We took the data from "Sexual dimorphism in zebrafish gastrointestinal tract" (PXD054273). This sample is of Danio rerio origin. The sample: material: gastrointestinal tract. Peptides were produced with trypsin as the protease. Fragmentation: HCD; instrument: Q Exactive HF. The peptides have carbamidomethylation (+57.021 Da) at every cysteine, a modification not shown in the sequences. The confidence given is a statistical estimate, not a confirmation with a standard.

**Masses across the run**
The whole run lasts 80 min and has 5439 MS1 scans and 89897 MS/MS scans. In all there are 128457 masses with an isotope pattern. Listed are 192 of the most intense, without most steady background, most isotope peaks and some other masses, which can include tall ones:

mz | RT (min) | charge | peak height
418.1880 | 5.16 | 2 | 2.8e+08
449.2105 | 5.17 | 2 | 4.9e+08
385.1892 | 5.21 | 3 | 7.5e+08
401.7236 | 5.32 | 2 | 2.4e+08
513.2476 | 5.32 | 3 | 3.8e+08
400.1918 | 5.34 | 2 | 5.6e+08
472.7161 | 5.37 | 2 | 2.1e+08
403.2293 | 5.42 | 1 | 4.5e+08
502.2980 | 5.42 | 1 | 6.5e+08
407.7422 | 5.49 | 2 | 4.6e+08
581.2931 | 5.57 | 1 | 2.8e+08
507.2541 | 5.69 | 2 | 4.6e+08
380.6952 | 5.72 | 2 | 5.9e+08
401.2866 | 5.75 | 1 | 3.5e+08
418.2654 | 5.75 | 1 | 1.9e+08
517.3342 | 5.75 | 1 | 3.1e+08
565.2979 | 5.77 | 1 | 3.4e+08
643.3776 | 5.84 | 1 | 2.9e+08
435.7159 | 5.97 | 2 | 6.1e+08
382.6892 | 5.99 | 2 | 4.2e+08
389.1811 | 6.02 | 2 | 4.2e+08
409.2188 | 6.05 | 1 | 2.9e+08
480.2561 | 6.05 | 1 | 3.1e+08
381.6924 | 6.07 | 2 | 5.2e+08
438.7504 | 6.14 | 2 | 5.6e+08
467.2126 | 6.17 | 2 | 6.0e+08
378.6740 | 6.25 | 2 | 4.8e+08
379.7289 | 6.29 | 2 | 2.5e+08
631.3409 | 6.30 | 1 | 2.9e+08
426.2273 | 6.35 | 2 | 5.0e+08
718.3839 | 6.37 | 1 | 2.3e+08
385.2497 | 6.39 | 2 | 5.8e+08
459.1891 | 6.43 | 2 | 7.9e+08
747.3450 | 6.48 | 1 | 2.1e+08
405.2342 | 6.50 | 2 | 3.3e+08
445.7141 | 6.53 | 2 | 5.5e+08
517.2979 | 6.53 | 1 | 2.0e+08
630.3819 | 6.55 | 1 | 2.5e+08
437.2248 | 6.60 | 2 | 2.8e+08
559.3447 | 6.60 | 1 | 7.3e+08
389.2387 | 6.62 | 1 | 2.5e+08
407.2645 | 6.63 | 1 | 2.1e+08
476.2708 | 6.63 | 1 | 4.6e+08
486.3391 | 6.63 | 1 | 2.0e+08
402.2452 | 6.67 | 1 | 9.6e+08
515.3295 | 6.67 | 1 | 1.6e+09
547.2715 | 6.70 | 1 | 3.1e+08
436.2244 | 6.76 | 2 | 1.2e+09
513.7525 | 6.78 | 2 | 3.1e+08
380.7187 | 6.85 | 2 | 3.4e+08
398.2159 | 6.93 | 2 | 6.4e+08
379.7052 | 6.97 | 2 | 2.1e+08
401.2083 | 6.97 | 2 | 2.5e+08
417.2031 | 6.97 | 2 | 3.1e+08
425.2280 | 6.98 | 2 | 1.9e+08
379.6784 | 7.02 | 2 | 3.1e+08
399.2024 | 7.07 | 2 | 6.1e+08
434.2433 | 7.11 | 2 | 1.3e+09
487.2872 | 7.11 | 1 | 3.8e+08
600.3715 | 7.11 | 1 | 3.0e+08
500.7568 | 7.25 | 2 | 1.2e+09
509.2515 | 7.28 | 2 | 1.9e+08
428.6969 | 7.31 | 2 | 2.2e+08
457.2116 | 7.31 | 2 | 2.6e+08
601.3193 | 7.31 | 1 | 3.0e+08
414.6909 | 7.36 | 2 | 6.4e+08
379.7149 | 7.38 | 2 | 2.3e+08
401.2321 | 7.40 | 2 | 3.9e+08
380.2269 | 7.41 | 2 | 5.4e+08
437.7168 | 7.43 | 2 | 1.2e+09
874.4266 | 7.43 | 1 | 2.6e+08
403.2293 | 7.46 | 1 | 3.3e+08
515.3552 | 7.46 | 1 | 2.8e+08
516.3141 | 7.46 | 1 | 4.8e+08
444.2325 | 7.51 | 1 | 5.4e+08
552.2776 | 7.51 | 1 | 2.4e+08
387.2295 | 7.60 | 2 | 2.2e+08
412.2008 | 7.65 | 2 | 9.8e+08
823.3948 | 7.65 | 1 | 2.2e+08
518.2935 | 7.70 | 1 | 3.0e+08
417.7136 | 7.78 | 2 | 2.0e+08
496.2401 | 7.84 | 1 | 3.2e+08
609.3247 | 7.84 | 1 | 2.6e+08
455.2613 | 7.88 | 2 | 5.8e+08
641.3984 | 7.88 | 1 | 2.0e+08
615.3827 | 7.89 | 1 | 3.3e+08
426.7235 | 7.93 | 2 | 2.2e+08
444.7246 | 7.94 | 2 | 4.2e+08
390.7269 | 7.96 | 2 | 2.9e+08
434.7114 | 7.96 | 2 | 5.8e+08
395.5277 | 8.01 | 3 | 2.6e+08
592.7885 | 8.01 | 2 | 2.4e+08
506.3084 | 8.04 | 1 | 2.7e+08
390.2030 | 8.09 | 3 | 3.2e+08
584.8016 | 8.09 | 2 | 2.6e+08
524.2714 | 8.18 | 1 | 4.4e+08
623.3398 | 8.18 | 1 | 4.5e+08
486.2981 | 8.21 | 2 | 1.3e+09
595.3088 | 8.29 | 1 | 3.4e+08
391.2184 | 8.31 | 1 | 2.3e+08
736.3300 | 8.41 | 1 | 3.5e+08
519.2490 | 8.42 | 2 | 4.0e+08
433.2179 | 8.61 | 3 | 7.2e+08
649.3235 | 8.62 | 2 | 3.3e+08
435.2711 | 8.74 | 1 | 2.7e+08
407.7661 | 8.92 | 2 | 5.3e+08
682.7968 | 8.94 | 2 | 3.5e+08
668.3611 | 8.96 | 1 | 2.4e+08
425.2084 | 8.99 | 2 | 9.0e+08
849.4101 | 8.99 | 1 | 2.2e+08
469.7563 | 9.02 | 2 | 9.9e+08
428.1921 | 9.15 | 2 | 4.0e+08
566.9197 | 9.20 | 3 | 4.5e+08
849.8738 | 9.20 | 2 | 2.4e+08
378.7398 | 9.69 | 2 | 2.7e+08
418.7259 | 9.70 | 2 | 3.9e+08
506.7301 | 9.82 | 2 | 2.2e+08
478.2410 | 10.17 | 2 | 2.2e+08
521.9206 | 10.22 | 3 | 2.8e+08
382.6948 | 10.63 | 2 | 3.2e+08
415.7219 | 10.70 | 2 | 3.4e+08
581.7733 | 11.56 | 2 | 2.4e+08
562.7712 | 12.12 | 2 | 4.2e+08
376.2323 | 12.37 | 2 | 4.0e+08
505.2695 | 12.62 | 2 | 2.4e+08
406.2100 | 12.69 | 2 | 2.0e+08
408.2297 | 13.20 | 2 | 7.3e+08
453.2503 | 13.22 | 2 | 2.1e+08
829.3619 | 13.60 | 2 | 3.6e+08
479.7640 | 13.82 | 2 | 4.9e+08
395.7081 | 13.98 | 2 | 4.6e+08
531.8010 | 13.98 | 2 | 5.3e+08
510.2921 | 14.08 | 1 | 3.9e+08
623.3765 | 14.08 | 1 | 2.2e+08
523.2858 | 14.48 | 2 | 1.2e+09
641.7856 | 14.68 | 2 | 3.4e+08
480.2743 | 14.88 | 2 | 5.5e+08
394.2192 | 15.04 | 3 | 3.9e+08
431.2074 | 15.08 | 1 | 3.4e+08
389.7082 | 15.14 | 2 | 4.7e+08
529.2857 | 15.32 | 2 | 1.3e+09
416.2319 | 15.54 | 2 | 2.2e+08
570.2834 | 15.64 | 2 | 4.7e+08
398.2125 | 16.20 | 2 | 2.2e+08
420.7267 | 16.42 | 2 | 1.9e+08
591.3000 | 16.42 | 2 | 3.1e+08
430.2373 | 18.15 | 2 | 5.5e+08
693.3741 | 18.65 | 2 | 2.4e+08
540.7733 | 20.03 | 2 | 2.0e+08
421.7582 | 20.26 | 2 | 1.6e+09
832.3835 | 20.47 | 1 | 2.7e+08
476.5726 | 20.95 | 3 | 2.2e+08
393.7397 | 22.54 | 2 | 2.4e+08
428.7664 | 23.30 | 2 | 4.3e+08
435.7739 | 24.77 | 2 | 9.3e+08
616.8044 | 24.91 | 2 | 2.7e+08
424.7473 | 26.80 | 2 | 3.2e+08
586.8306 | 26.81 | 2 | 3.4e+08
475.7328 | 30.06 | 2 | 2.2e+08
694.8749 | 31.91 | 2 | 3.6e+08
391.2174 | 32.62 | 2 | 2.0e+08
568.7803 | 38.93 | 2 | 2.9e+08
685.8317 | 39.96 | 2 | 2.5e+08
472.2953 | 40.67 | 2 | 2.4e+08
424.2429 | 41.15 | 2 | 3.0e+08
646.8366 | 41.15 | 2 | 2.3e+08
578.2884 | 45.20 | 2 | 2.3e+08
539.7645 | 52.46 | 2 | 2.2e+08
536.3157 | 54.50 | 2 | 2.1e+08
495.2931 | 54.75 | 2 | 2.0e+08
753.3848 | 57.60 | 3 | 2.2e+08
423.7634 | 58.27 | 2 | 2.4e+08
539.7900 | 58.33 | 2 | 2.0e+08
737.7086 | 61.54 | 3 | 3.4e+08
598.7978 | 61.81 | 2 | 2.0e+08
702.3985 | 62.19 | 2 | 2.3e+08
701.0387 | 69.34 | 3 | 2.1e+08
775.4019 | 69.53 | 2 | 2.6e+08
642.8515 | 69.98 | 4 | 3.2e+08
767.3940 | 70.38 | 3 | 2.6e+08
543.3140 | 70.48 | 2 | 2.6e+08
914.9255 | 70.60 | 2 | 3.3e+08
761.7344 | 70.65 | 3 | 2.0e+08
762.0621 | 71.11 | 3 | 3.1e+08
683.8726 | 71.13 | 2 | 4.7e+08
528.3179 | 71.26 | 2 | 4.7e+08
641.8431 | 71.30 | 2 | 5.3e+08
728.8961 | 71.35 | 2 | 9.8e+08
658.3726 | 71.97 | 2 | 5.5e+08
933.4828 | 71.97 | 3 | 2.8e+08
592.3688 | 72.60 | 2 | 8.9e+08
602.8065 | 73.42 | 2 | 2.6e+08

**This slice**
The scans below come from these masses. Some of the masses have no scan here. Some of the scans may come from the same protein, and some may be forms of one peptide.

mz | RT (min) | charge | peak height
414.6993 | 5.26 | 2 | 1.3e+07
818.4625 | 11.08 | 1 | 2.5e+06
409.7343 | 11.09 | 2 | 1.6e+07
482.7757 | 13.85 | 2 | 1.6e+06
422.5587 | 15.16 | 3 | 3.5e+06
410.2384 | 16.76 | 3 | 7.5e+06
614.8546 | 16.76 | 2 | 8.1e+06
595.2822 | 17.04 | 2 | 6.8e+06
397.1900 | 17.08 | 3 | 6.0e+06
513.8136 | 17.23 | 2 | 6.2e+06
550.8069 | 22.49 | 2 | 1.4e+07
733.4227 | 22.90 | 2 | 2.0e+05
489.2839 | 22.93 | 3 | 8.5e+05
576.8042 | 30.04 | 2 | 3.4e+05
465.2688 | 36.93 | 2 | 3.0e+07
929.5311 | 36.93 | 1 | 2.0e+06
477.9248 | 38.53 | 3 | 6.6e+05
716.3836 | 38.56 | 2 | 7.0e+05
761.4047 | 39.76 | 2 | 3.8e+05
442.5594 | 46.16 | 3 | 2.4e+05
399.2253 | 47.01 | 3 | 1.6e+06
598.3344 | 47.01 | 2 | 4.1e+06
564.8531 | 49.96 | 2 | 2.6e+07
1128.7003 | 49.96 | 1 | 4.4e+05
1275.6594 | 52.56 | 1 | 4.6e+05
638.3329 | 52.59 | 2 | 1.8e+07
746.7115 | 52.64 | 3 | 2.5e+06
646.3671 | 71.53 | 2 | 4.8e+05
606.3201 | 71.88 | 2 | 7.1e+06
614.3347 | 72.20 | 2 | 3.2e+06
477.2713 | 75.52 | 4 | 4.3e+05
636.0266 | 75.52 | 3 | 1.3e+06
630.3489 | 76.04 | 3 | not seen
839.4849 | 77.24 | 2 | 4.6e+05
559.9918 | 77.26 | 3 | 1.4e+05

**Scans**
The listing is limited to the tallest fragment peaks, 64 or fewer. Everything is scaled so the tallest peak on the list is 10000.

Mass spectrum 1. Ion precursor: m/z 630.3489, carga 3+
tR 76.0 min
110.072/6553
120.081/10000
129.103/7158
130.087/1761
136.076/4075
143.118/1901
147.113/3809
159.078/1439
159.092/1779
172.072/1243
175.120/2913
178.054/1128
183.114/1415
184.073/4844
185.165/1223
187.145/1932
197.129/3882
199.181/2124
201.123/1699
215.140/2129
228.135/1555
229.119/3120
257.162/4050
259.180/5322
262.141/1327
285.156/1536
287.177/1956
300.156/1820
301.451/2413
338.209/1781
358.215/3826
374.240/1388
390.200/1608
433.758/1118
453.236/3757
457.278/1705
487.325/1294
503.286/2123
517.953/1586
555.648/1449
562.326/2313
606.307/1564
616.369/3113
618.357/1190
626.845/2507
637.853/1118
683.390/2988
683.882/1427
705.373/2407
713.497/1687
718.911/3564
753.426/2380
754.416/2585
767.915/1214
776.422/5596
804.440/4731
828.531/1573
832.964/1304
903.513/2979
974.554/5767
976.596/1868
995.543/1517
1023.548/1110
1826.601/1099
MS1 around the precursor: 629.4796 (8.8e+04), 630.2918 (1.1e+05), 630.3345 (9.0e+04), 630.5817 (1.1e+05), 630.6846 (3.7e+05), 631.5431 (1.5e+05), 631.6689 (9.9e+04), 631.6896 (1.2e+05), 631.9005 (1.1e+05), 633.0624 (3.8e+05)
Annotation:
- y1, 147.113
- y2, 262.141
- y3, 390.200
- y4, 503.286
- y5, 616.369
- y6, 753.426
- y7^2, 433.758
- y8, 995.543
- y9^2, 562.326
- y10^2, 626.845
- y11^2, 683.390
- y12^2, 718.911
- y13^2, 776.422
- y13^3, 517.953
- y14^2, 832.964
- y14^3, 555.648
- b3, 338.209
- b4, 453.236
- b9, 1023.548
- y1-H2O, 129.103
- y1-NH3, 130.087
- y13-NH3^2, 767.915
- a2, 197.129
- int(LDA), 300.156
- immonium H, 110.072
Best hit: [Gln->pyro-Glu]-QILDALEKELHLIQDK, 99%
Source protein: Fibronectin type-III domain-containing protein (LOC110437898, A0AB32TFN5)

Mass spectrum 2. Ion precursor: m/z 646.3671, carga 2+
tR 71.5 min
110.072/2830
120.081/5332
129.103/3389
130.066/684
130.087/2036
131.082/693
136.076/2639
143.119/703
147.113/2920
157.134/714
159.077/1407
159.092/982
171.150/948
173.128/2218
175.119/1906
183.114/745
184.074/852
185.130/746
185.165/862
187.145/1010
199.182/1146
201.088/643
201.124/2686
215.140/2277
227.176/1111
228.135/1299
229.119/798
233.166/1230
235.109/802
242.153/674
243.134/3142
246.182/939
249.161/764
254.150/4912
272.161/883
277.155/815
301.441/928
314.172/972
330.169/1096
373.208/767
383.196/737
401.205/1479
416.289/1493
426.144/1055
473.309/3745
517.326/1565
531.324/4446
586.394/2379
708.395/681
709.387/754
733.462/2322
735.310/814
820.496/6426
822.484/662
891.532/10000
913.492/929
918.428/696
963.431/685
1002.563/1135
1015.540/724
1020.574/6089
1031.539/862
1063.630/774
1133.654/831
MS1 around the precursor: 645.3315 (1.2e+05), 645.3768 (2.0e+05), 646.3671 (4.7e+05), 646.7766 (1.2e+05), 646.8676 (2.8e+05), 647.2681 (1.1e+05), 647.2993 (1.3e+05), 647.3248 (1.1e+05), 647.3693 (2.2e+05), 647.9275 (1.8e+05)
Annotation:
- y1, 147.113
- y2, 246.182
- y4, 416.289
- y5, 473.309
- y6, 586.394
- y7, 733.462
- y8, 820.496
- y9, 891.532
- y10, 1020.574
- y11, 1133.654
- b2, 159.077
- b3, 272.161
- b4, 401.205
- y1-H2O, 129.103
- y1-NH3, 130.087
- y10-H2O, 1002.563
- b3-H2O, 254.150
- b4-H2O, 383.196
- a2, 131.082
- a4, 373.208
- int(SL-CO), 173.128
- int(SL-H2O), 183.114
- int(EA), 201.088
- int(SL), 201.124
- int(LE-CO), 215.140
- int(IGG), 228.135
- int(SF), 235.109
- int(LE), 243.134
- int(LEA), 314.172
- int(SLE), 330.169
- immonium F, 120.081
Best hit: ASLEASFIGGLVK, 99%
Source protein: Fibronectin type-III domain-containing protein (LOC110437898, A0AB32TFN5)

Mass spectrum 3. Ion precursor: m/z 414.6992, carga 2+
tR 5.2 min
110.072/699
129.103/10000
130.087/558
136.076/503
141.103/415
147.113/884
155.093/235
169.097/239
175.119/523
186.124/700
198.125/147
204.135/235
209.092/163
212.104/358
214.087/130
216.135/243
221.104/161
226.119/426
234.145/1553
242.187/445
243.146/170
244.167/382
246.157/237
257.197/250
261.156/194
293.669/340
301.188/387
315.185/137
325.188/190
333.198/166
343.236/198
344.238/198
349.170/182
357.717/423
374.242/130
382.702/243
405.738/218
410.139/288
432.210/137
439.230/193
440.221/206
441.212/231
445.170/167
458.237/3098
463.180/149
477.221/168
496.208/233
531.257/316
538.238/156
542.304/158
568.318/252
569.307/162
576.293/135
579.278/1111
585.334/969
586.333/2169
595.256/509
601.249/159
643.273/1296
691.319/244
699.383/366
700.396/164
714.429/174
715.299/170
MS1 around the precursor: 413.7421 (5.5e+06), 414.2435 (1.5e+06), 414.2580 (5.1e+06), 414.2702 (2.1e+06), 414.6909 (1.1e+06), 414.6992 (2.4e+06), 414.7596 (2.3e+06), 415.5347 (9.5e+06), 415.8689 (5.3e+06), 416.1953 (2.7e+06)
Annotation:
- y1, 147.113
- y2, 234.145
- y3, 349.170
- y4, 496.208
- y5, 643.273
- b2, 186.124
- b5, 595.256
- y1-H2O, 129.103
- y1-NH3, 130.087
- y2-H2O, 216.135
- y4-CH4SO, 432.210
- y5-CH4SO, 579.278
- b2-NH3, 169.097
- b3-H2O, 315.185
- b5-CH4SO, 531.257
- precursor-CH4SO^2, 382.702
Best hit: GKFM[Oxidation]DSK, 99%
Source protein: Fibronectin type-III domain-containing protein (LOC110437898, A0AB32TFN5)

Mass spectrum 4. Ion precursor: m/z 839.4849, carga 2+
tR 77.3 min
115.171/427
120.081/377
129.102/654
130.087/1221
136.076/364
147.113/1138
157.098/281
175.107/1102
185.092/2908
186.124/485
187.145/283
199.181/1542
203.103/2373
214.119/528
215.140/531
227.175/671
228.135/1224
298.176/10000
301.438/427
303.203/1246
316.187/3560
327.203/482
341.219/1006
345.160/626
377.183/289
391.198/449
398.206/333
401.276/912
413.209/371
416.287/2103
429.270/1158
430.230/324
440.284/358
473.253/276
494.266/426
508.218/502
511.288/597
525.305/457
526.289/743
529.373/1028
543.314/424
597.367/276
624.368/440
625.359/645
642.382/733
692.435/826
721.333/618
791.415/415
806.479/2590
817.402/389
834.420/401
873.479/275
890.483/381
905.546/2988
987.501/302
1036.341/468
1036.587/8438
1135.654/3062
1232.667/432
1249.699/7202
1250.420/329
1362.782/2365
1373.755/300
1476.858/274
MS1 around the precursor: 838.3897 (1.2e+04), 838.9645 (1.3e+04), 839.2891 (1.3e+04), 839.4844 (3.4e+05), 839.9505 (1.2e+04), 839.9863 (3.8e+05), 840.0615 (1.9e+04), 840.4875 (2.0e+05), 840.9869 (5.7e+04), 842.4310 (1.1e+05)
Annotation:
- y1, 147.113
- y3, 303.203
- y4, 416.287
- y5, 529.373
- y6, 692.435
- y7, 806.479
- y8, 905.546
- y9, 1036.587
- y10, 1135.654
- y11, 1249.699
- y11^2, 625.359
- y12, 1362.782
- b2, 203.103
- b3, 316.187
- b4, 429.270
- b5, 543.314
- b6, 642.382
- y1-H2O, 129.102
- y1-NH3, 130.087
- y11-NH3, 1232.667
- b2-H2O, 185.092
- b3-H2O, 298.176
- b5-H2O, 525.305
- b5-NH3, 526.289
- b6-H2O, 624.368
- a2, 175.107
- a4, 401.276
- int(GV), 157.098
- int(NV-CO), 186.124
- int(TL-CO), 187.145
- int(LI-CO), 199.181
- int(NV), 214.119
- int(TL), 215.140
- int(LI), 227.175
- int(IN), 228.135
- int(INV), 327.203
- int(LIN), 341.219
- int(NVM), 345.160
- int(VNY), 377.183
- int(NYI), 391.198
- int(LINV), 440.284
- immonium Y, 136.076
Best hit: TTLINVMVNYILGVK, 99%
Source protein: Fibronectin type-III domain-containing protein (LOC110437898, A0AB32TFN5)

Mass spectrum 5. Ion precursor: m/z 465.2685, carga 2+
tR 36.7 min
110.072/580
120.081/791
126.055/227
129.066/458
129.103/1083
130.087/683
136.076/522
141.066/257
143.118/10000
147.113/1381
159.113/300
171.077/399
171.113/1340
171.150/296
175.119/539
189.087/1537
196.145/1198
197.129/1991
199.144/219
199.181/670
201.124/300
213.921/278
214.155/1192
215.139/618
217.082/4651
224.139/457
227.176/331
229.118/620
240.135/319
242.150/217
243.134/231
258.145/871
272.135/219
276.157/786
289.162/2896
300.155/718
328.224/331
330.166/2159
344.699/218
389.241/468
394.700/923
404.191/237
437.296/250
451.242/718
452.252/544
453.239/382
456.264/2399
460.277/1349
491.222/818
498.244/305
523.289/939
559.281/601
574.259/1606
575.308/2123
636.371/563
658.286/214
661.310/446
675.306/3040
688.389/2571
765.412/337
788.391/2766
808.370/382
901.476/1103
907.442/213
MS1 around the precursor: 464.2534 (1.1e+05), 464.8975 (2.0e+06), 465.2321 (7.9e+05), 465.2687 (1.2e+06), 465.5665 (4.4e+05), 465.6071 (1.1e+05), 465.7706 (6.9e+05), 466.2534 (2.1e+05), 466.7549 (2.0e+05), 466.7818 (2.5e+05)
Annotation:
- y1, 147.113
- y2, 276.157
- y3, 389.241
- y4, 460.277
- y5, 575.308
- y6, 688.389
- y6^2, 344.699
- b2, 242.150
- y1-H2O, 129.103
- y1-NH3, 130.087
- y2-H2O, 258.145
- b2-H2O, 224.139
- b4-H2O, 452.252
- b4-NH3, 453.239
- b5-H2O, 523.289
- b6-H2O, 636.371
- b7-H2O, 765.412
- a2, 214.155
- precursor-H2O^2, 456.264
- int(LDA), 300.155
Best hit: QILDALEK, 99%
Source protein: Fibronectin type-III domain-containing protein (LOC110437898, A0AB32TFN5)

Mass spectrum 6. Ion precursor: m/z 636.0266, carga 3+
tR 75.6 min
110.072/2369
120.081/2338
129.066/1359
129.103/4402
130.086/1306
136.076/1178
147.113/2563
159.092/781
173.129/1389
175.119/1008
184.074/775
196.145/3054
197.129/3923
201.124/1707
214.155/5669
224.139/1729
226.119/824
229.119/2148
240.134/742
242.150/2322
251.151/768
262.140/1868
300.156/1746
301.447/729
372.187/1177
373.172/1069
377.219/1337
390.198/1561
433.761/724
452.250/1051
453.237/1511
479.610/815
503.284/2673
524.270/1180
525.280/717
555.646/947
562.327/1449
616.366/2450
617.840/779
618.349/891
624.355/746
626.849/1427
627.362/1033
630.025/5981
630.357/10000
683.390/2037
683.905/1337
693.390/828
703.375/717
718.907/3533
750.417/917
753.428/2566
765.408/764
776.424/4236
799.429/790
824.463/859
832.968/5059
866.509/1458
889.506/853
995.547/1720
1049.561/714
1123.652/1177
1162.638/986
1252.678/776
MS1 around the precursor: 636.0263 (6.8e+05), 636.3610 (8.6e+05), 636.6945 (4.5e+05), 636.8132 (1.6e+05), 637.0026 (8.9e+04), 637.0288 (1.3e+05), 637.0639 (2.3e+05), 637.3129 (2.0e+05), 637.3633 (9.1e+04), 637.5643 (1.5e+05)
Compared with scan 1, the neutral mass is about 17.03 Da heavier. Recurring here: that scan's y8, y9^2, y10^2, y11^2, y12^2, y13^2, y14^2 and y14^3.
Annotation:
- y1, 147.113
- y2, 262.140
- y3, 390.198
- y4, 503.284
- y5, 616.366
- y6, 753.428
- y6^2, 377.219
- y7, 866.509
- y7^2, 433.761
- y8, 995.547
- y9, 1123.652
- y9^2, 562.327
- y10, 1252.678
- y10^2, 626.849
- y11^2, 683.390
- y12^2, 718.907
- y13^2, 776.424
- y14^2, 832.968
- y14^3, 555.646
- y15^2, 889.506
- b2, 242.150
- y1-H2O, 129.103
- y1-NH3, 130.086
- y3-H2O, 372.187
- y3-NH3, 373.172
- y10-H2O^2, 617.840
- y14-NH3^2, 824.463
- b2-H2O, 224.139
- b4-H2O, 452.250
- b4-NH3, 453.237
- b5-NH3, 524.270
- b7-H2O, 765.408
- b12-H2O^2, 693.390
- a2, 214.155
- precursor-H2O^3, 630.025
- precursor-NH3^3, 630.357
- int(LD-CO), 201.124
- int(LD), 229.119
- int(LH), 251.151
- int(LDA), 300.156
- immonium H, 110.072
Best hit: QILDALEKELHLIQDK, 99%
Source protein: Fibronectin type-III domain-containing protein (LOC110437898, A0AB32TFN5)

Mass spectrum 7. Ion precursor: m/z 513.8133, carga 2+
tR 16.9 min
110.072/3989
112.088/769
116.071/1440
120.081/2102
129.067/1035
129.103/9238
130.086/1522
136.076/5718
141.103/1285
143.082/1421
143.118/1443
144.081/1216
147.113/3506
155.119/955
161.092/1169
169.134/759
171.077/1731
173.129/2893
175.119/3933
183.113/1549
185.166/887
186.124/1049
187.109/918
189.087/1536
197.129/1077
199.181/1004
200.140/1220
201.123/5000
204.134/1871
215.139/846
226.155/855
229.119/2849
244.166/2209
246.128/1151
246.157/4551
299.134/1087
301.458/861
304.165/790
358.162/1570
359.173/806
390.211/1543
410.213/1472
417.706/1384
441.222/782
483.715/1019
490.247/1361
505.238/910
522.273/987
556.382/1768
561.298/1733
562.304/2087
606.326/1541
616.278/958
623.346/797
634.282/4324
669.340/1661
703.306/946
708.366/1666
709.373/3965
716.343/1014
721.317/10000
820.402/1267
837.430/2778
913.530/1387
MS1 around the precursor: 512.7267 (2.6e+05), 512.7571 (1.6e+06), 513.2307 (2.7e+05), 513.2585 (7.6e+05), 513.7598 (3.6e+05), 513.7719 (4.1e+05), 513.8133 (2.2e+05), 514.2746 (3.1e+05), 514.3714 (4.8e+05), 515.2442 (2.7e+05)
Annotation:
- y1, 147.113
- y2, 244.166
- y5, 556.382
- y8, 913.530
- b2, 229.119
- b3, 358.162
- y1-H2O, 129.103
- y1-NH3, 130.086
- y2-H2O, 226.155
- a2, 201.123
Best hit: LDEIALKPK, 98%
Source protein: Fibronectin type-III domain-containing protein (LOC110437898, A0AB32TFN5)

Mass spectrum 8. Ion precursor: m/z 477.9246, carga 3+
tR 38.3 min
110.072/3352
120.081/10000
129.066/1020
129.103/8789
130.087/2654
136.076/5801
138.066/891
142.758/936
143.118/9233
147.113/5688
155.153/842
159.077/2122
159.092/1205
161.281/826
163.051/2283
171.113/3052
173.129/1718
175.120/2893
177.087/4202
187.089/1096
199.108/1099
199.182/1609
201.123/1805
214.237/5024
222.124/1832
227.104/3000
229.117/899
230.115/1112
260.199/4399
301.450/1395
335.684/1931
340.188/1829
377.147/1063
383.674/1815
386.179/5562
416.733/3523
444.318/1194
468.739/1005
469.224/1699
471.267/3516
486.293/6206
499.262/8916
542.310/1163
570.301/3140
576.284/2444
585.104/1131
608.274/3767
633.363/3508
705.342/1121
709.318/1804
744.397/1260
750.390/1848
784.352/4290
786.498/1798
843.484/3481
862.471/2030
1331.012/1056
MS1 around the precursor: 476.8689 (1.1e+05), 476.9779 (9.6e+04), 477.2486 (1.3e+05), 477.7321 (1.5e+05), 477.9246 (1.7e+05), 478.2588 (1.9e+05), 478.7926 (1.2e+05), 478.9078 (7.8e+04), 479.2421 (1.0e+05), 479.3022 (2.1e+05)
Annotation:
- y1, 147.113
- y2, 260.199
- y4, 486.293
- y5, 633.363
- y7, 862.471
- b3, 386.179
- b4, 499.262
- b5, 570.301
- y1-H2O, 129.103
- y1-NH3, 130.087
- y6-NH3, 744.397
- a4, 471.267
- a5, 542.310
- int(PEI), 340.188
- immonium F, 120.081
Best hit: RDNIATQFPEIK, 99%
Source protein: Fibronectin type-III domain-containing protein (LOC110437898, A0AB32TFN5)

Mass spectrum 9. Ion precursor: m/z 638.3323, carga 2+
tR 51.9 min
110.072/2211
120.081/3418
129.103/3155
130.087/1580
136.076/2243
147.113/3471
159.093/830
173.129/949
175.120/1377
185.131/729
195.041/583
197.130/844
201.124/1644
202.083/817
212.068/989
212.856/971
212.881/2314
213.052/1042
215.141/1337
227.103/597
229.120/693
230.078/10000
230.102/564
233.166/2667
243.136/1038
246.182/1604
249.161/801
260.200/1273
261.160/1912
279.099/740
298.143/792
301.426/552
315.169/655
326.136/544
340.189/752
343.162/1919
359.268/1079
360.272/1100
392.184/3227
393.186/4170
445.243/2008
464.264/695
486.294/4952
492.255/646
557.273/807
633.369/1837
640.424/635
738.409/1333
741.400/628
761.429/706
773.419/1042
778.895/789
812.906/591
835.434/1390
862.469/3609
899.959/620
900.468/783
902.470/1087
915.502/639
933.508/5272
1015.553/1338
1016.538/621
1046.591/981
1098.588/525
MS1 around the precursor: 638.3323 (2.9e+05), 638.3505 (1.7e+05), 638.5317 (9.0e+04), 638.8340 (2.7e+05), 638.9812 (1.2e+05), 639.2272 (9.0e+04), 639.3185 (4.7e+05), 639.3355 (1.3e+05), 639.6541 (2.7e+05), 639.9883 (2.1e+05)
Against scan 8, the neutral mass is about 156.10 Da lighter. Shared peaks include that scan's y1, y2, y4 and y7. Moved by the same mass: scan 8's b3 to 230.078 (b2 here), b4 to 343.162 (b3 here).
Annotation:
- y1, 147.113
- y2, 260.200
- y4, 486.294
- y7, 862.469
- y8, 933.508
- y9, 1046.591
- b2, 230.078
- b3, 343.162
- y1-H2O, 129.103
- y1-NH3, 130.087
- y8-H2O, 915.502
- b2-H2O, 212.068
- b2-NH3, 213.052
- b3-NH3, 326.136
- a2, 202.083
- a3, 315.169
- int(IA), 185.131
- int(EI-CO), 215.141
- int(PE), 227.103
- int(EI), 243.136
- int(PEI), 340.189
- immonium F, 120.081
Best hit: DNIATQFPEIK, 99%
Source protein: Fibronectin type-III domain-containing protein (LOC110437898, A0AB32TFN5)

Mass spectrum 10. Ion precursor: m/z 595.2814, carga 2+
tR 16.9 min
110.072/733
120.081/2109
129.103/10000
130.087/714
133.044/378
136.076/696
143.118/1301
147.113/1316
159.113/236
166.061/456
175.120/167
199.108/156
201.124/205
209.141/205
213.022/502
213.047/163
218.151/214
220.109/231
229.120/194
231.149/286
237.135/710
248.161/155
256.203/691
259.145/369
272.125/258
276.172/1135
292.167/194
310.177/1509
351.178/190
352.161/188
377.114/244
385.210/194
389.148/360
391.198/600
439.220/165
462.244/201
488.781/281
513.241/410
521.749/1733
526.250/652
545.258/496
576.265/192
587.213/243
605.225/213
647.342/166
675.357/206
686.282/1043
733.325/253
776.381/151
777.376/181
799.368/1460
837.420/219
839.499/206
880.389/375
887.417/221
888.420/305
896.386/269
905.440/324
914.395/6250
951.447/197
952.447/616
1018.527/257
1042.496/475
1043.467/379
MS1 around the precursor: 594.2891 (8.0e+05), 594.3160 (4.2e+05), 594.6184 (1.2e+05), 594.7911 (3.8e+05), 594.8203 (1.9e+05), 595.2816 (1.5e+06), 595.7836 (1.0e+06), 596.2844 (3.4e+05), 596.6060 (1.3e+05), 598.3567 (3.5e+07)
Annotation:
- y1, 147.113
- y2, 310.177
- y3, 439.220
- y4, 526.250
- y5, 686.282
- y6, 799.368
- y7, 914.395
- y8, 1042.496
- y8^2, 521.749
- b2, 276.172
- b3, 391.198
- b7, 880.389
- y1-H2O, 129.103
- y1-NH3, 130.087
- y2-H2O, 292.167
- y7-H2O, 896.386
- y8-NH3^2, 513.241
- b2-NH3, 259.145
- int(DL-CO), 201.124
- int(DL), 229.120
- int(CSE), 377.114
- int(DLC), 389.148
- immonium F, 120.081
- immonium C(cam), 133.044
- immonium Y, 136.076
Best hit: FKDLCSEYK, 99%
Source protein: Fibronectin type-III domain-containing protein (LOC110437898, A0AB32TFN5)

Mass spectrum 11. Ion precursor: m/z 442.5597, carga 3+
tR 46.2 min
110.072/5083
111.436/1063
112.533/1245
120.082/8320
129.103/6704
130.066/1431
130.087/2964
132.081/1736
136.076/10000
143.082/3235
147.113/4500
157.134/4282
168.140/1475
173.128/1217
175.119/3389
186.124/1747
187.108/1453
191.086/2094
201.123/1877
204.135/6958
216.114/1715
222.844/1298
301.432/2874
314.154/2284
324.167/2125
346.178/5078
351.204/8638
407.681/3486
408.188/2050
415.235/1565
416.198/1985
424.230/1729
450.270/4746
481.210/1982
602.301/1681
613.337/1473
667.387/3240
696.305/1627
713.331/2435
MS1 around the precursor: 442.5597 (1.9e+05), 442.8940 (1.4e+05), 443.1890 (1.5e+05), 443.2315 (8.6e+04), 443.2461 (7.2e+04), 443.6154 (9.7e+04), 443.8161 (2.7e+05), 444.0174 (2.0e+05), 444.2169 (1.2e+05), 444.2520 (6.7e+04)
Annotation:
- y1, 147.113
- y2, 204.135
- y3, 351.204
- y4, 450.270
- y5, 613.337
- b2, 187.108
- b3, 324.167
- b6, 713.331
- y1-H2O, 129.103
- y1-NH3, 130.087
- y2-H2O, 186.124
- b6-NH3, 696.305
- immonium H, 110.072
- immonium F, 120.082
- immonium Y, 136.076
Best hit: SVHFNQYVFGK, 99%
Source protein: Fibronectin type-III domain-containing protein (LOC110437898, A0AB32TFN5)

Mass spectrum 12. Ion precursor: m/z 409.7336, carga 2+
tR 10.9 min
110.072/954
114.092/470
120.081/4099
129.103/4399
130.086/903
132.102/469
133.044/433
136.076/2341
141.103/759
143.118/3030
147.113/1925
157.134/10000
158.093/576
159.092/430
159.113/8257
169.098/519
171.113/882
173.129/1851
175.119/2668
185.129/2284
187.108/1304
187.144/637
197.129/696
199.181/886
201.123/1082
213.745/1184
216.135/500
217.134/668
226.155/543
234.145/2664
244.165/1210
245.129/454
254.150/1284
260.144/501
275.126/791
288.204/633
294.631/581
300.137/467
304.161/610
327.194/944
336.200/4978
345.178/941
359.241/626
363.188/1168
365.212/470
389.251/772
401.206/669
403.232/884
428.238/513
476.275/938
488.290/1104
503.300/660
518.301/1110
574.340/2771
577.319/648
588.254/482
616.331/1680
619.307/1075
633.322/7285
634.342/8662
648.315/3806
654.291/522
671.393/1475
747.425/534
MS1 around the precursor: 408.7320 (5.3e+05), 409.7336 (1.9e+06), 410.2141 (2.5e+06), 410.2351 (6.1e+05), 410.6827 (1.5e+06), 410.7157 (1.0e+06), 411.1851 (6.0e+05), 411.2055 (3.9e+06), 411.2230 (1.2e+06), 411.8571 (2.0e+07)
Annotation:
- y1, 147.113
- y2, 234.145
- y3, 363.188
- y4, 476.275
- y5, 577.319
- y6, 634.342
- y7, 747.425
- b2, 185.129
- y1-H2O, 129.103
- y1-NH3, 130.086
- y2-H2O, 216.135
- y3-H2O, 345.178
- y6-H2O, 616.331
- y7-H2O^2, 365.212
- a2, 157.134
- int(GTIE), 401.206
Best hit: ALGTIESK, 99%
Source protein: Fibronectin type-III domain-containing protein (LOC110437898, A0AB32TFN5)

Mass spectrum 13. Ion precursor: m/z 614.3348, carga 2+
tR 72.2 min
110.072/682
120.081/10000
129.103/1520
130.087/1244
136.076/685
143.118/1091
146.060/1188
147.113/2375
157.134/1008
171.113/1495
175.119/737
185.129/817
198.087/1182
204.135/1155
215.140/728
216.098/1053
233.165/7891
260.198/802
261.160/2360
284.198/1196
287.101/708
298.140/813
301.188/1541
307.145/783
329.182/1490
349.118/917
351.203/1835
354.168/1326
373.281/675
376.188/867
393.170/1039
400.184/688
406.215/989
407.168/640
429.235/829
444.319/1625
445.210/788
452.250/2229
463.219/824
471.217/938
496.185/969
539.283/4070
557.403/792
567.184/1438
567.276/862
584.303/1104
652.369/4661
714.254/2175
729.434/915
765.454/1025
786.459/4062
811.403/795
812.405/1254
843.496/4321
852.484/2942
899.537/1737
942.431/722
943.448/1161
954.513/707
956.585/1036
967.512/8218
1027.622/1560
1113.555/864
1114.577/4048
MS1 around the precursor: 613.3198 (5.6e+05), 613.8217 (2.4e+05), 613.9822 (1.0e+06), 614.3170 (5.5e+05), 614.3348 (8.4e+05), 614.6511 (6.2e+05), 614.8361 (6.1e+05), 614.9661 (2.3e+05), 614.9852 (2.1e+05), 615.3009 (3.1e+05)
Annotation:
- y1, 147.113
- y2, 204.135
- y3, 351.203
- y4, 452.250
- y5, 539.283
- y6, 652.369
- y7, 765.454
- y8, 852.484
- y9, 967.512
- y10, 1114.577
- b2, 261.160
- b3, 376.188
- b4, 463.219
- y1-H2O, 129.103
- y1-NH3, 130.087
- b4-H2O, 445.210
- a2, 233.165
- int(DSIL), 429.235
- immonium F, 120.081
Best hit: IFDSILSTFGK, 99%
Source protein: Fibronectin type-III domain-containing protein (LOC110437898, A0AB32TFN5)

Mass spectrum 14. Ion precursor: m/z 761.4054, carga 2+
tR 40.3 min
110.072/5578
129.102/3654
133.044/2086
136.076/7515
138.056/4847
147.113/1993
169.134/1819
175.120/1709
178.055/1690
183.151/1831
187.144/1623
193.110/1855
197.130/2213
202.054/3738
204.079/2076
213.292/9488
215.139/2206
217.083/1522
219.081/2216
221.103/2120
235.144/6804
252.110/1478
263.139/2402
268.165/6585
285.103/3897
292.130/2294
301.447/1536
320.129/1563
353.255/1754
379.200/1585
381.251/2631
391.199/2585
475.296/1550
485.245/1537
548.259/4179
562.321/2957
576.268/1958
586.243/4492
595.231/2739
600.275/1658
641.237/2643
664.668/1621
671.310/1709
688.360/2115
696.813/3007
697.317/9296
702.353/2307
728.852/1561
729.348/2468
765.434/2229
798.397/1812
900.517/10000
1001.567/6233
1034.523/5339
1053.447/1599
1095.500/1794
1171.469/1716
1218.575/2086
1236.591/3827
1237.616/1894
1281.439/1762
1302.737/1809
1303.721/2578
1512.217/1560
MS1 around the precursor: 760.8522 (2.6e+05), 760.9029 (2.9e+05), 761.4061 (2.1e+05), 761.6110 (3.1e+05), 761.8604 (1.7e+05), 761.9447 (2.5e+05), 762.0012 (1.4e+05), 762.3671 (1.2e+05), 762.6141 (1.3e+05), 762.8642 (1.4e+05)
Annotation:
- y1, 147.113
- y5, 475.296
- y6, 562.321
- y9, 900.517
- y10, 1001.567
- y13, 1302.737
- b2, 219.081
- b3, 320.129
- y1-H2O, 129.102
- a3, 292.130
Best hit: AM[Oxidation]TSLTPQISAGLSK selected as M+1, 99%
Source protein: Fibronectin type-III domain-containing protein (LOC110437898, A0AB32TFN5)

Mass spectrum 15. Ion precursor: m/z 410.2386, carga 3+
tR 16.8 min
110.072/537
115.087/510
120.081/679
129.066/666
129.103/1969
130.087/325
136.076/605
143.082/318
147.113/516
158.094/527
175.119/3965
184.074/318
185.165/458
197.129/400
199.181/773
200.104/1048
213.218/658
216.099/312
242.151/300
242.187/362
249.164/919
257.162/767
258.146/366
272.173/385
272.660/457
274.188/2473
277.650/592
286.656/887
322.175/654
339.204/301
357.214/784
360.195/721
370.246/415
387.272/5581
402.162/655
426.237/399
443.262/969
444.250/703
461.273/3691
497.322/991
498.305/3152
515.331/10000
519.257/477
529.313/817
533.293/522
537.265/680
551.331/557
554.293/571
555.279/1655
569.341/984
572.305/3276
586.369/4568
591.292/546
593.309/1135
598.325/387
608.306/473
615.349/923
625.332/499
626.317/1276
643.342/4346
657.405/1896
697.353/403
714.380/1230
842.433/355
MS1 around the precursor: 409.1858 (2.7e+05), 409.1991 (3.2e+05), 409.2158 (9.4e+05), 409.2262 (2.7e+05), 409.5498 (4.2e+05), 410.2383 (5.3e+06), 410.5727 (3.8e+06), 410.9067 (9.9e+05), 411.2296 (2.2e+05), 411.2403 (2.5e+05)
Annotation:
- y1, 175.119
- y2, 274.188
- y3, 387.272
- y4, 515.331
- y5, 586.369
- y6, 657.405
- b2, 242.187
- b3, 357.214
- b4, 444.250
- b5, 572.305
- b5^2, 286.656
- b6, 643.342
- b6^2, 322.175
- b7, 714.380
- b8, 842.433
- y1-NH3, 158.094
- y2-NH3, 257.162
- y3-NH3, 370.246
- y4-H2O, 497.322
- y4-NH3, 498.305
- y5-NH3, 569.341
- b3-H2O, 339.204
- b4-H2O, 426.237
- b5-H2O, 554.293
- b5-NH3, 555.279
- b5-H2O^2, 277.650
- b6-H2O, 625.332
- b6-NH3, 626.317
- b7-NH3, 697.353
- a6, 615.349
- int(AA-CO), 115.087
- int(AA), 143.082
- int(QA), 200.104
- int(SQ), 216.099
- int(QL), 242.151
- int(DSQA), 402.162
Best hit: KLDSQAAQLVR, 99%
Source protein: Fibronectin type-III domain-containing protein (LOC110437898, A0AB32TFN5)

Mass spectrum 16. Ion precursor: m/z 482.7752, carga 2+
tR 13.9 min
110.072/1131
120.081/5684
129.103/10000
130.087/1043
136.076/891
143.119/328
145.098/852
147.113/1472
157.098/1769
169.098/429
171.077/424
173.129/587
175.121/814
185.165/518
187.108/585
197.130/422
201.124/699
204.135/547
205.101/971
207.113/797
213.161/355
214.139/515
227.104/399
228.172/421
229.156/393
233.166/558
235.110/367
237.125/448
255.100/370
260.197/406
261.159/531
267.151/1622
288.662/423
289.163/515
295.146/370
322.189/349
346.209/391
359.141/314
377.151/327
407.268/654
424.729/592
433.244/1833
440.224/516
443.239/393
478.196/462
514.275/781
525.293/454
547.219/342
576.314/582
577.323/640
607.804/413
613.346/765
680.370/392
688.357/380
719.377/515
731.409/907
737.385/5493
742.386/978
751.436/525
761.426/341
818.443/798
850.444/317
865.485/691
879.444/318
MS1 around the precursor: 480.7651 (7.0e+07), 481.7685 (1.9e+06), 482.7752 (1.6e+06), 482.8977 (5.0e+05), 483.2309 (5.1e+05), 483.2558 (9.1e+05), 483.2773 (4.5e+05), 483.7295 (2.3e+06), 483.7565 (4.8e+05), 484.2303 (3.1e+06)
Annotation:
- y1, 147.113
- y2, 260.197
- y3, 407.268
- y6, 680.370
- y7, 737.385
- y8, 865.485
- y8^2, 433.244
- b2, 228.172
- b8, 818.443
- y1-H2O, 129.103
- y1-NH3, 130.087
- y7-H2O, 719.377
- y8-NH3^2, 424.729
- immonium F, 120.081
Best hit: VKGSADFLK, 85%
Source protein: Fibronectin type-III domain-containing protein (LOC110437898, A0AB32TFN5)
Looks chimeric with: TMTYAHEVAGPNR/3 at m/z 482.90, with y1 175.121, y2 289.163, y4 443.239, y5 514.275, y6 613.346, y7 742.386, y8 879.444

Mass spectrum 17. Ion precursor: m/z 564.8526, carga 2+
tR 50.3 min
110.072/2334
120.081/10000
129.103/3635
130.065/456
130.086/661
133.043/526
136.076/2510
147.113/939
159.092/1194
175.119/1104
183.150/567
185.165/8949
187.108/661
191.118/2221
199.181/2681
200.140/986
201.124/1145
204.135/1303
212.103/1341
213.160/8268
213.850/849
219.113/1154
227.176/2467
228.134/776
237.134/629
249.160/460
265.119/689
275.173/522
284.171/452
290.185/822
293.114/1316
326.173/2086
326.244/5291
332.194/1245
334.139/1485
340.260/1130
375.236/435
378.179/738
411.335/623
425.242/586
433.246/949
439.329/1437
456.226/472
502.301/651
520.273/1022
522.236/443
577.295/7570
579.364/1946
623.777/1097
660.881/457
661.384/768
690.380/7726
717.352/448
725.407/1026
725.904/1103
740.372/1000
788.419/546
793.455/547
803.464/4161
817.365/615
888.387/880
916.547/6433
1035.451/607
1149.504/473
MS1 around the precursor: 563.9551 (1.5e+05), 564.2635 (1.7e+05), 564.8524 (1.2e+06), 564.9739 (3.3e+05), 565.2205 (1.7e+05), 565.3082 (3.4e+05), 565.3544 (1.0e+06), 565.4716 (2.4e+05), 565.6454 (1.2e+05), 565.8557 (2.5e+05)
Annotation:
- y1, 147.113
- y2, 204.135
- y3, 275.173
- y4, 332.194
- y5, 433.246
- y6, 520.273
- y7, 577.295
- y8, 690.380
- y9, 803.464
- y10, 916.547
- b2, 213.160
- b3, 326.244
- b4, 439.329
- y1-H2O, 129.103
- y1-NH3, 130.086
- y2-NH3, 187.108
- a2, 185.165
- a4, 411.335
- int(IL-CO), 199.181
- int(IL), 227.176
- int(ILL), 340.260
Best hit: VILLLGSTGAGK, 99%
Source protein: Fibronectin type-III domain-containing protein (LOC110437898, A0AB32TFN5)

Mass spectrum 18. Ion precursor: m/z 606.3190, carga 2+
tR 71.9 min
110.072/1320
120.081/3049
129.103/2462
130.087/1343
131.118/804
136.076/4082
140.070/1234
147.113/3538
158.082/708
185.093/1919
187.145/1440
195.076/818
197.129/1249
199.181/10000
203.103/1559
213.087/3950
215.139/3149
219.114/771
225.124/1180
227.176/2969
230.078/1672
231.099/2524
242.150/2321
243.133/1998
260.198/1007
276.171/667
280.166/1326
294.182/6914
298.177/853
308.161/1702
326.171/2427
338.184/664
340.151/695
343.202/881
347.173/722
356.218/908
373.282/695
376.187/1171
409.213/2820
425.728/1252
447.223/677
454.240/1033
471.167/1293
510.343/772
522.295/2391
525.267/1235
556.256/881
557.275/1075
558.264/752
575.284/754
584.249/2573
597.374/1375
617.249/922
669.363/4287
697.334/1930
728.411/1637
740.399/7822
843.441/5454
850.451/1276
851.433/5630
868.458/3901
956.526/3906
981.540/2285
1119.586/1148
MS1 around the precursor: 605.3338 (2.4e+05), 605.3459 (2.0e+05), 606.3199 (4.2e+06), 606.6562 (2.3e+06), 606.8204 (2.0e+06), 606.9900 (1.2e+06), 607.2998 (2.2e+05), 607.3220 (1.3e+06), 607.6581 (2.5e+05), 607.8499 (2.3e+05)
Annotation:
- y1, 147.113
- y2, 294.182
- y3, 409.213
- y4, 522.295
- y5, 669.363
- y6, 740.399
- y7, 868.458
- y8, 981.540
- b2, 231.099
- y1-H2O, 129.103
- y1-NH3, 130.087
- y2-H2O, 276.171
- y7-H2O, 850.451
- y7-NH3, 851.433
- y7-H2O^2, 425.728
- b2-H2O, 213.087
- b3-H2O, 326.171
- b5-H2O, 525.267
- a2, 203.103
- int(TI-CO), 187.145
- int(TI-H2O), 197.129
- int(TI), 215.139
- int(AF), 219.114
- int(IQ), 242.150
- int(QAF), 347.173
- int(FLD), 376.187
- int(AFLD), 447.223
- immonium F, 120.081
Best hit: ETIQAFLDFK, 99%
Source protein: Fibronectin type-III domain-containing protein (LOC110437898, A0AB32TFN5)

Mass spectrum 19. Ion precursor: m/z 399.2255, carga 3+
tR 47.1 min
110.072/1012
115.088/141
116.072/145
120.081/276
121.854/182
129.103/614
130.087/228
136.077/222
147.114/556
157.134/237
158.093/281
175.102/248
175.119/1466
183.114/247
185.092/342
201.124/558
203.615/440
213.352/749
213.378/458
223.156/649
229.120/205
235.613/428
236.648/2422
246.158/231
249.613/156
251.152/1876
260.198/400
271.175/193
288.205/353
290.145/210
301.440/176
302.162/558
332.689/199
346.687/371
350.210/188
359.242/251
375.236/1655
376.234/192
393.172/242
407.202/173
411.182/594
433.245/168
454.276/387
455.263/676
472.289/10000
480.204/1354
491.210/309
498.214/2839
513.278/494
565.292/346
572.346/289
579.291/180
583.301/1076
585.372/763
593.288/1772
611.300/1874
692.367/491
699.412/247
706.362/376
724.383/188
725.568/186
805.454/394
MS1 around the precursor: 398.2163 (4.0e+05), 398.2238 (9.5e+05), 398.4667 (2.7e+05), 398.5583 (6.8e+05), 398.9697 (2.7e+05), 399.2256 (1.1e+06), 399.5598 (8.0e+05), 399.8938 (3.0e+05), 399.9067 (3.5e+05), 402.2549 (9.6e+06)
Annotation:
- y1, 175.119
- y2, 288.205
- y3, 375.236
- y4, 472.289
- y4^2, 236.648
- y5, 585.372
- b2, 251.152
- b3, 411.182
- b4, 498.214
- b4^2, 249.613
- b5, 611.300
- b6, 724.383
- y1-NH3, 158.093
- y2-NH3, 271.175
- y4-H2O, 454.276
- y4-NH3, 455.263
- b3-H2O, 393.172
- b4-H2O, 480.204
- b5-H2O, 593.288
- a2, 223.156
- a5, 583.301
- int(SL-H2O), 183.114
- int(PS), 185.092
- int(SL), 201.124
- immonium H, 110.072
Best hit: HLCSLLPSIR, 99%
Source protein: Fibronectin type-III domain-containing protein (LOC110437898, A0AB32TFN5)

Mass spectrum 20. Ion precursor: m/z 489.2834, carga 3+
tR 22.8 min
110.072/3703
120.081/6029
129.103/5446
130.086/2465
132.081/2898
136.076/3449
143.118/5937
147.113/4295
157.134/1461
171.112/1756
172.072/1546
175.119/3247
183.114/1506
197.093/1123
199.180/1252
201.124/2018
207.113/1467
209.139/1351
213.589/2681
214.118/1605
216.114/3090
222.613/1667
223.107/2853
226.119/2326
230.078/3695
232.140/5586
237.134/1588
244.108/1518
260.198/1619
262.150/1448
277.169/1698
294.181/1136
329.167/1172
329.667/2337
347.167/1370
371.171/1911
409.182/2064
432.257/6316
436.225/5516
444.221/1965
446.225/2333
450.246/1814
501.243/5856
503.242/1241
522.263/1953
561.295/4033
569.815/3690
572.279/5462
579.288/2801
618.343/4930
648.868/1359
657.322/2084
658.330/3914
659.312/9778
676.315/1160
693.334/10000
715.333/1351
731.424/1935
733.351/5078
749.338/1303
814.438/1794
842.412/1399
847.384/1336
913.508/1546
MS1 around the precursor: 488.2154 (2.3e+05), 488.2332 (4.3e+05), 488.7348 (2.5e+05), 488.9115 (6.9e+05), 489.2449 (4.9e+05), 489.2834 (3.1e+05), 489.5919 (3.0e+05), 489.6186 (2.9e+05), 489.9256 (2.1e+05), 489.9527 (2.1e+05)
Annotation:
- y1, 147.113
- y2, 260.198
- y5, 618.343
- y6, 731.424
- b2, 171.112
- y1-H2O, 129.103
- y1-NH3, 130.086
- a2, 143.118
- immonium H, 110.072
Best hit: GIAHDKLITEQLK, 90%
Source protein: Fibronectin type-III domain-containing protein (LOC110437898, A0AB32TFN5)

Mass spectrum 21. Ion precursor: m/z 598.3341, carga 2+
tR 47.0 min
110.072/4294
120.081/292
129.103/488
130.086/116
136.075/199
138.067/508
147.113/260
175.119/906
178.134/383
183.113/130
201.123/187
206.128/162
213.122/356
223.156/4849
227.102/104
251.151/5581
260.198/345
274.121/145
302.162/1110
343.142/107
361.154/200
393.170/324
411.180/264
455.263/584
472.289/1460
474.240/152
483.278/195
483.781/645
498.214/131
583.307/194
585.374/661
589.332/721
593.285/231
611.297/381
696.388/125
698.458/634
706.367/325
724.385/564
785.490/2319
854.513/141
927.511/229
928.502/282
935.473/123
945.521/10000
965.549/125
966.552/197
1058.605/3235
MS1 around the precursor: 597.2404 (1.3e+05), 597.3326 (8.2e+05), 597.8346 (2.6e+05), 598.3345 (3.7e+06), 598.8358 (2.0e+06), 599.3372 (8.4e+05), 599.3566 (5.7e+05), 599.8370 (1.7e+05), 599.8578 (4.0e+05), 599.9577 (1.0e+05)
The same neutral mass as scan 19, in a different charge state and at about the same time. Recurring here: that scan's b2, b3, b4, b5, b6, y1, y4 and y5.
Annotation:
- y1, 175.119
- y4, 472.289
- y5, 585.374
- y6, 698.458
- y7, 785.490
- y8, 945.521
- y9, 1058.605
- b2, 251.151
- b3, 411.180
- b4, 498.214
- b5, 611.297
- b6, 724.385
- y4-NH3, 455.263
- y8-H2O, 927.511
- y8-NH3, 928.502
- b3-H2O, 393.170
- b5-H2O, 593.285
- b6-H2O, 706.367
- a2, 223.156
- a5, 583.307
- a6, 696.388
- precursor-H2O^2, 589.332
- int(SL-H2O), 183.113
- int(SL), 201.123
- int(LC), 274.121
- int(LCS-H2O), 343.142
- int(LCS), 361.154
- int(LCSL), 474.240
- immonium H, 110.072
Best hit: HLCSLLPSIR, 99%
Source protein: Fibronectin type-III domain-containing protein (LOC110437898, A0AB32TFN5)

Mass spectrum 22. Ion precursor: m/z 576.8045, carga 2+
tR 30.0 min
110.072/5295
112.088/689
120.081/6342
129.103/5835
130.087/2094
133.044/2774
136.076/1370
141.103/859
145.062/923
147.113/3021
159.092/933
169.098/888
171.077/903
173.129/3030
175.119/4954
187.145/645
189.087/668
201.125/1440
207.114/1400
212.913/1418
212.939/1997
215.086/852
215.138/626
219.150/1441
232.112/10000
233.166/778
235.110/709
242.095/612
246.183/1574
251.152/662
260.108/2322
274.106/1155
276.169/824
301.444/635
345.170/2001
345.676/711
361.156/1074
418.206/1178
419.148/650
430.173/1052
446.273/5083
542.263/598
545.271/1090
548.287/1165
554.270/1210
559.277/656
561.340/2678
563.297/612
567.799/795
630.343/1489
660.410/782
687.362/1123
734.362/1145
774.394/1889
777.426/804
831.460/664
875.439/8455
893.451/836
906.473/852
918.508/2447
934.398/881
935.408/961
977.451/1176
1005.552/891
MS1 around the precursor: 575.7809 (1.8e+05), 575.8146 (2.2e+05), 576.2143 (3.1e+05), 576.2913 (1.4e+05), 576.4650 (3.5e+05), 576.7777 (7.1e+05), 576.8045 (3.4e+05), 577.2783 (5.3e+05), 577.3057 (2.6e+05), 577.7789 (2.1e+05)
Annotation:
- y1, 175.119
- y2, 276.169
- y5, 561.340
- y6, 660.410
- y9, 918.508
- b2, 235.110
- b4-H2O, 361.156
- a2, 207.114
- precursor-H2O^2, 567.799
- immonium R-NH3, 112.088
- immonium F, 120.081
Best hit: FSSGNVTALTR, 95%
Source protein: Fibronectin type-III domain-containing protein (LOC110437898, A0AB32TFN5)

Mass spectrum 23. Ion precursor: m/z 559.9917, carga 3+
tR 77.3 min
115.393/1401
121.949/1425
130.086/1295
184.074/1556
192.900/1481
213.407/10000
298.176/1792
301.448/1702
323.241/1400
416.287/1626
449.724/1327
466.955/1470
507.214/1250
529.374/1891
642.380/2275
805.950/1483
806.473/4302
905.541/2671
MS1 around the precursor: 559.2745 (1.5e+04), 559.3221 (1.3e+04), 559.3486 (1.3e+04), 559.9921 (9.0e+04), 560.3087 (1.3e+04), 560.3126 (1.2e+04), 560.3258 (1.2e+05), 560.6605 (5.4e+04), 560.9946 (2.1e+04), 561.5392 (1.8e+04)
The same neutral mass as scan 4, at another charge and at about the same time. Shared peaks include that scan's b6, y4, y5, y7 and y8.
Annotation:
- y4, 416.287
- y5, 529.374
- y7, 806.473
- y8, 905.541
- b6, 642.380
- y1-NH3, 130.086
- b3-H2O, 298.176
Best hit: TTLINVMVNYILGVK, 90%
Source protein: Fibronectin type-III domain-containing protein (LOC110437898, A0AB32TFN5)

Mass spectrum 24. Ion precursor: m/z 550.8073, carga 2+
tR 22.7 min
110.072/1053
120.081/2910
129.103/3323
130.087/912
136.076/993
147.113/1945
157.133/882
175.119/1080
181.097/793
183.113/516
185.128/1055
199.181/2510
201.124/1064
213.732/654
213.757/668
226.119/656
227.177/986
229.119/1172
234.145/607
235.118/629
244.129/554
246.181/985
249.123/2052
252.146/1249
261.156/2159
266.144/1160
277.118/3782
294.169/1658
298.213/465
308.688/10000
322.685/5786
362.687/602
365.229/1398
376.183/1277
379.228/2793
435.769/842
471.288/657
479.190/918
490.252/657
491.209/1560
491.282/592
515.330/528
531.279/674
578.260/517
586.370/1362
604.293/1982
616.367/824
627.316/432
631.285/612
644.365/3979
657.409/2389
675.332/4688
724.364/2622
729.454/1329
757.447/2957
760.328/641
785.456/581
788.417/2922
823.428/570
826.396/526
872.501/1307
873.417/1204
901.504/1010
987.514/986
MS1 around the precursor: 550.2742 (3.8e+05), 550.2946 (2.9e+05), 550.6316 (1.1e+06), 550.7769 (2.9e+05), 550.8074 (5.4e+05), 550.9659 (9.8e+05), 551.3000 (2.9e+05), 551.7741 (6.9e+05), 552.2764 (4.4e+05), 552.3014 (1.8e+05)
Compared with scan 15, this peptide measures about 128.09 Da lighter. Recurring here: scan 15's y1, y4, y5 and y6. Moved by the same mass: that scan's b3 to 229.119 (b2 here).
Annotation:
- y1, 175.119
- y4, 515.330
- y5, 586.370
- y6, 657.409
- y7, 785.456
- y8, 872.501
- y9, 987.514
- b2, 229.119
- a2, 201.124
Best hit: LDSQAAQLVR, 90%
Source protein: Fibronectin type-III domain-containing protein (LOC110437898, A0AB32TFN5)

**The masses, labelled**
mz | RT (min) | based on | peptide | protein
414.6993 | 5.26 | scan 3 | GKFM[Oxidation]DSK | Fibronectin type-III domain-containing protein (A0AB32TFN5)
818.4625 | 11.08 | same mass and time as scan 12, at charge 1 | ALGTIESK | Fibronectin type-III domain-containing protein (A0AB32TFN5)
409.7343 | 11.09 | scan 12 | ALGTIESK | Fibronectin type-III domain-containing protein (A0AB32TFN5)
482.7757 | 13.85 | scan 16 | VKGSADFLK | Fibronectin type-III domain-containing protein (A0AB32TFN5)
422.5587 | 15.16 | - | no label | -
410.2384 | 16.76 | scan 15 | KLDSQAAQLVR | Fibronectin type-III domain-containing protein (A0AB32TFN5)
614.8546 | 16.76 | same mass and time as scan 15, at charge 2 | KLDSQAAQLVR | Fibronectin type-III domain-containing protein (A0AB32TFN5)
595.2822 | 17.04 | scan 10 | FKDLCSEYK | Fibronectin type-III domain-containing protein (A0AB32TFN5)
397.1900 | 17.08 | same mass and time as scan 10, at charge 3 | FKDLCSEYK | Fibronectin type-III domain-containing protein (A0AB32TFN5)
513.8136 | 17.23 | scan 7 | LDEIALKPK | Fibronectin type-III domain-containing protein (A0AB32TFN5)
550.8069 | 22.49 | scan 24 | LDSQAAQLVR | Fibronectin type-III domain-containing protein (A0AB32TFN5)
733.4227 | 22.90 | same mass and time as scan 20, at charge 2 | GIAHDKLITEQLK | Fibronectin type-III domain-containing protein (A0AB32TFN5)
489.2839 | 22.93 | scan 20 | GIAHDKLITEQLK | Fibronectin type-III domain-containing protein (A0AB32TFN5)
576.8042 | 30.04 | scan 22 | FSSGNVTALTR | Fibronectin type-III domain-containing protein (A0AB32TFN5)
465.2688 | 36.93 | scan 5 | QILDALEK | Fibronectin type-III domain-containing protein (A0AB32TFN5)
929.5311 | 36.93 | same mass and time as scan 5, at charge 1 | QILDALEK | Fibronectin type-III domain-containing protein (A0AB32TFN5)
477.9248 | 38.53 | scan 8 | RDNIATQFPEIK | Fibronectin type-III domain-containing protein (A0AB32TFN5)
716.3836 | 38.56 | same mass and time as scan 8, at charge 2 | RDNIATQFPEIK | Fibronectin type-III domain-containing protein (A0AB32TFN5)
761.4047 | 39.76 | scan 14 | AM[Oxidation]TSLTPQISAGLSK selected as M+1 | Fibronectin type-III domain-containing protein (A0AB32TFN5)
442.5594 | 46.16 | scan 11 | SVHFNQYVFGK | Fibronectin type-III domain-containing protein (A0AB32TFN5)
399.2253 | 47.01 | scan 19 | HLCSLLPSIR | Fibronectin type-III domain-containing protein (A0AB32TFN5)
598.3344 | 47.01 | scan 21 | HLCSLLPSIR | Fibronectin type-III domain-containing protein (A0AB32TFN5)
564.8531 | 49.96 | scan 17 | VILLLGSTGAGK | Fibronectin type-III domain-containing protein (A0AB32TFN5)
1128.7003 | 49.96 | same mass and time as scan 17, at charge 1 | VILLLGSTGAGK | Fibronectin type-III domain-containing protein (A0AB32TFN5)
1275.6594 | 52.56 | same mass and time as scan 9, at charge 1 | DNIATQFPEIK | Fibronectin type-III domain-containing protein (A0AB32TFN5)
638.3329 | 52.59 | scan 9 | DNIATQFPEIK | Fibronectin type-III domain-containing protein (A0AB32TFN5)
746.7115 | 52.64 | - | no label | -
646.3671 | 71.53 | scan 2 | ASLEASFIGGLVK | Fibronectin type-III domain-containing protein (A0AB32TFN5)
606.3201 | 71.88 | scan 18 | ETIQAFLDFK | Fibronectin type-III domain-containing protein (A0AB32TFN5)
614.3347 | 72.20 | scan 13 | IFDSILSTFGK | Fibronectin type-III domain-containing protein (A0AB32TFN5)
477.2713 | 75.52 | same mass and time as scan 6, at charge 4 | QILDALEKELHLIQDK | Fibronectin type-III domain-containing protein (A0AB32TFN5)
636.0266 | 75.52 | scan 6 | QILDALEKELHLIQDK | Fibronectin type-III domain-containing protein (A0AB32TFN5)
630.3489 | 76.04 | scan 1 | [Gln->pyro-Glu]-QILDALEKELHLIQDK | Fibronectin type-III domain-containing protein (A0AB32TFN5)
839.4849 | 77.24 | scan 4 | TTLINVMVNYILGVK | Fibronectin type-III domain-containing protein (A0AB32TFN5)
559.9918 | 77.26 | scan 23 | TTLINVMVNYILGVK | Fibronectin type-III domain-containing protein (A0AB32TFN5)

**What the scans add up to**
- Scans 1, 2, 3, 4, 5, 6, 7, 8, 9, 10, 11, 12, 13, 14, 15, 16, 17, 18, 19, 20, 21, 22, 23 and 24: 21 peptides of Fibronectin type-III domain-containing protein (LOC110437898, A0AB32TFN5). These scans cover residues 74-95, 255-265, 294-305, 311-319, 325-334, 452-472, 747-757, 766-792, 848-860, 893-903, 996-1003, 1021-1035, 1152-1174 and 1189-1197 of its 1291 residues.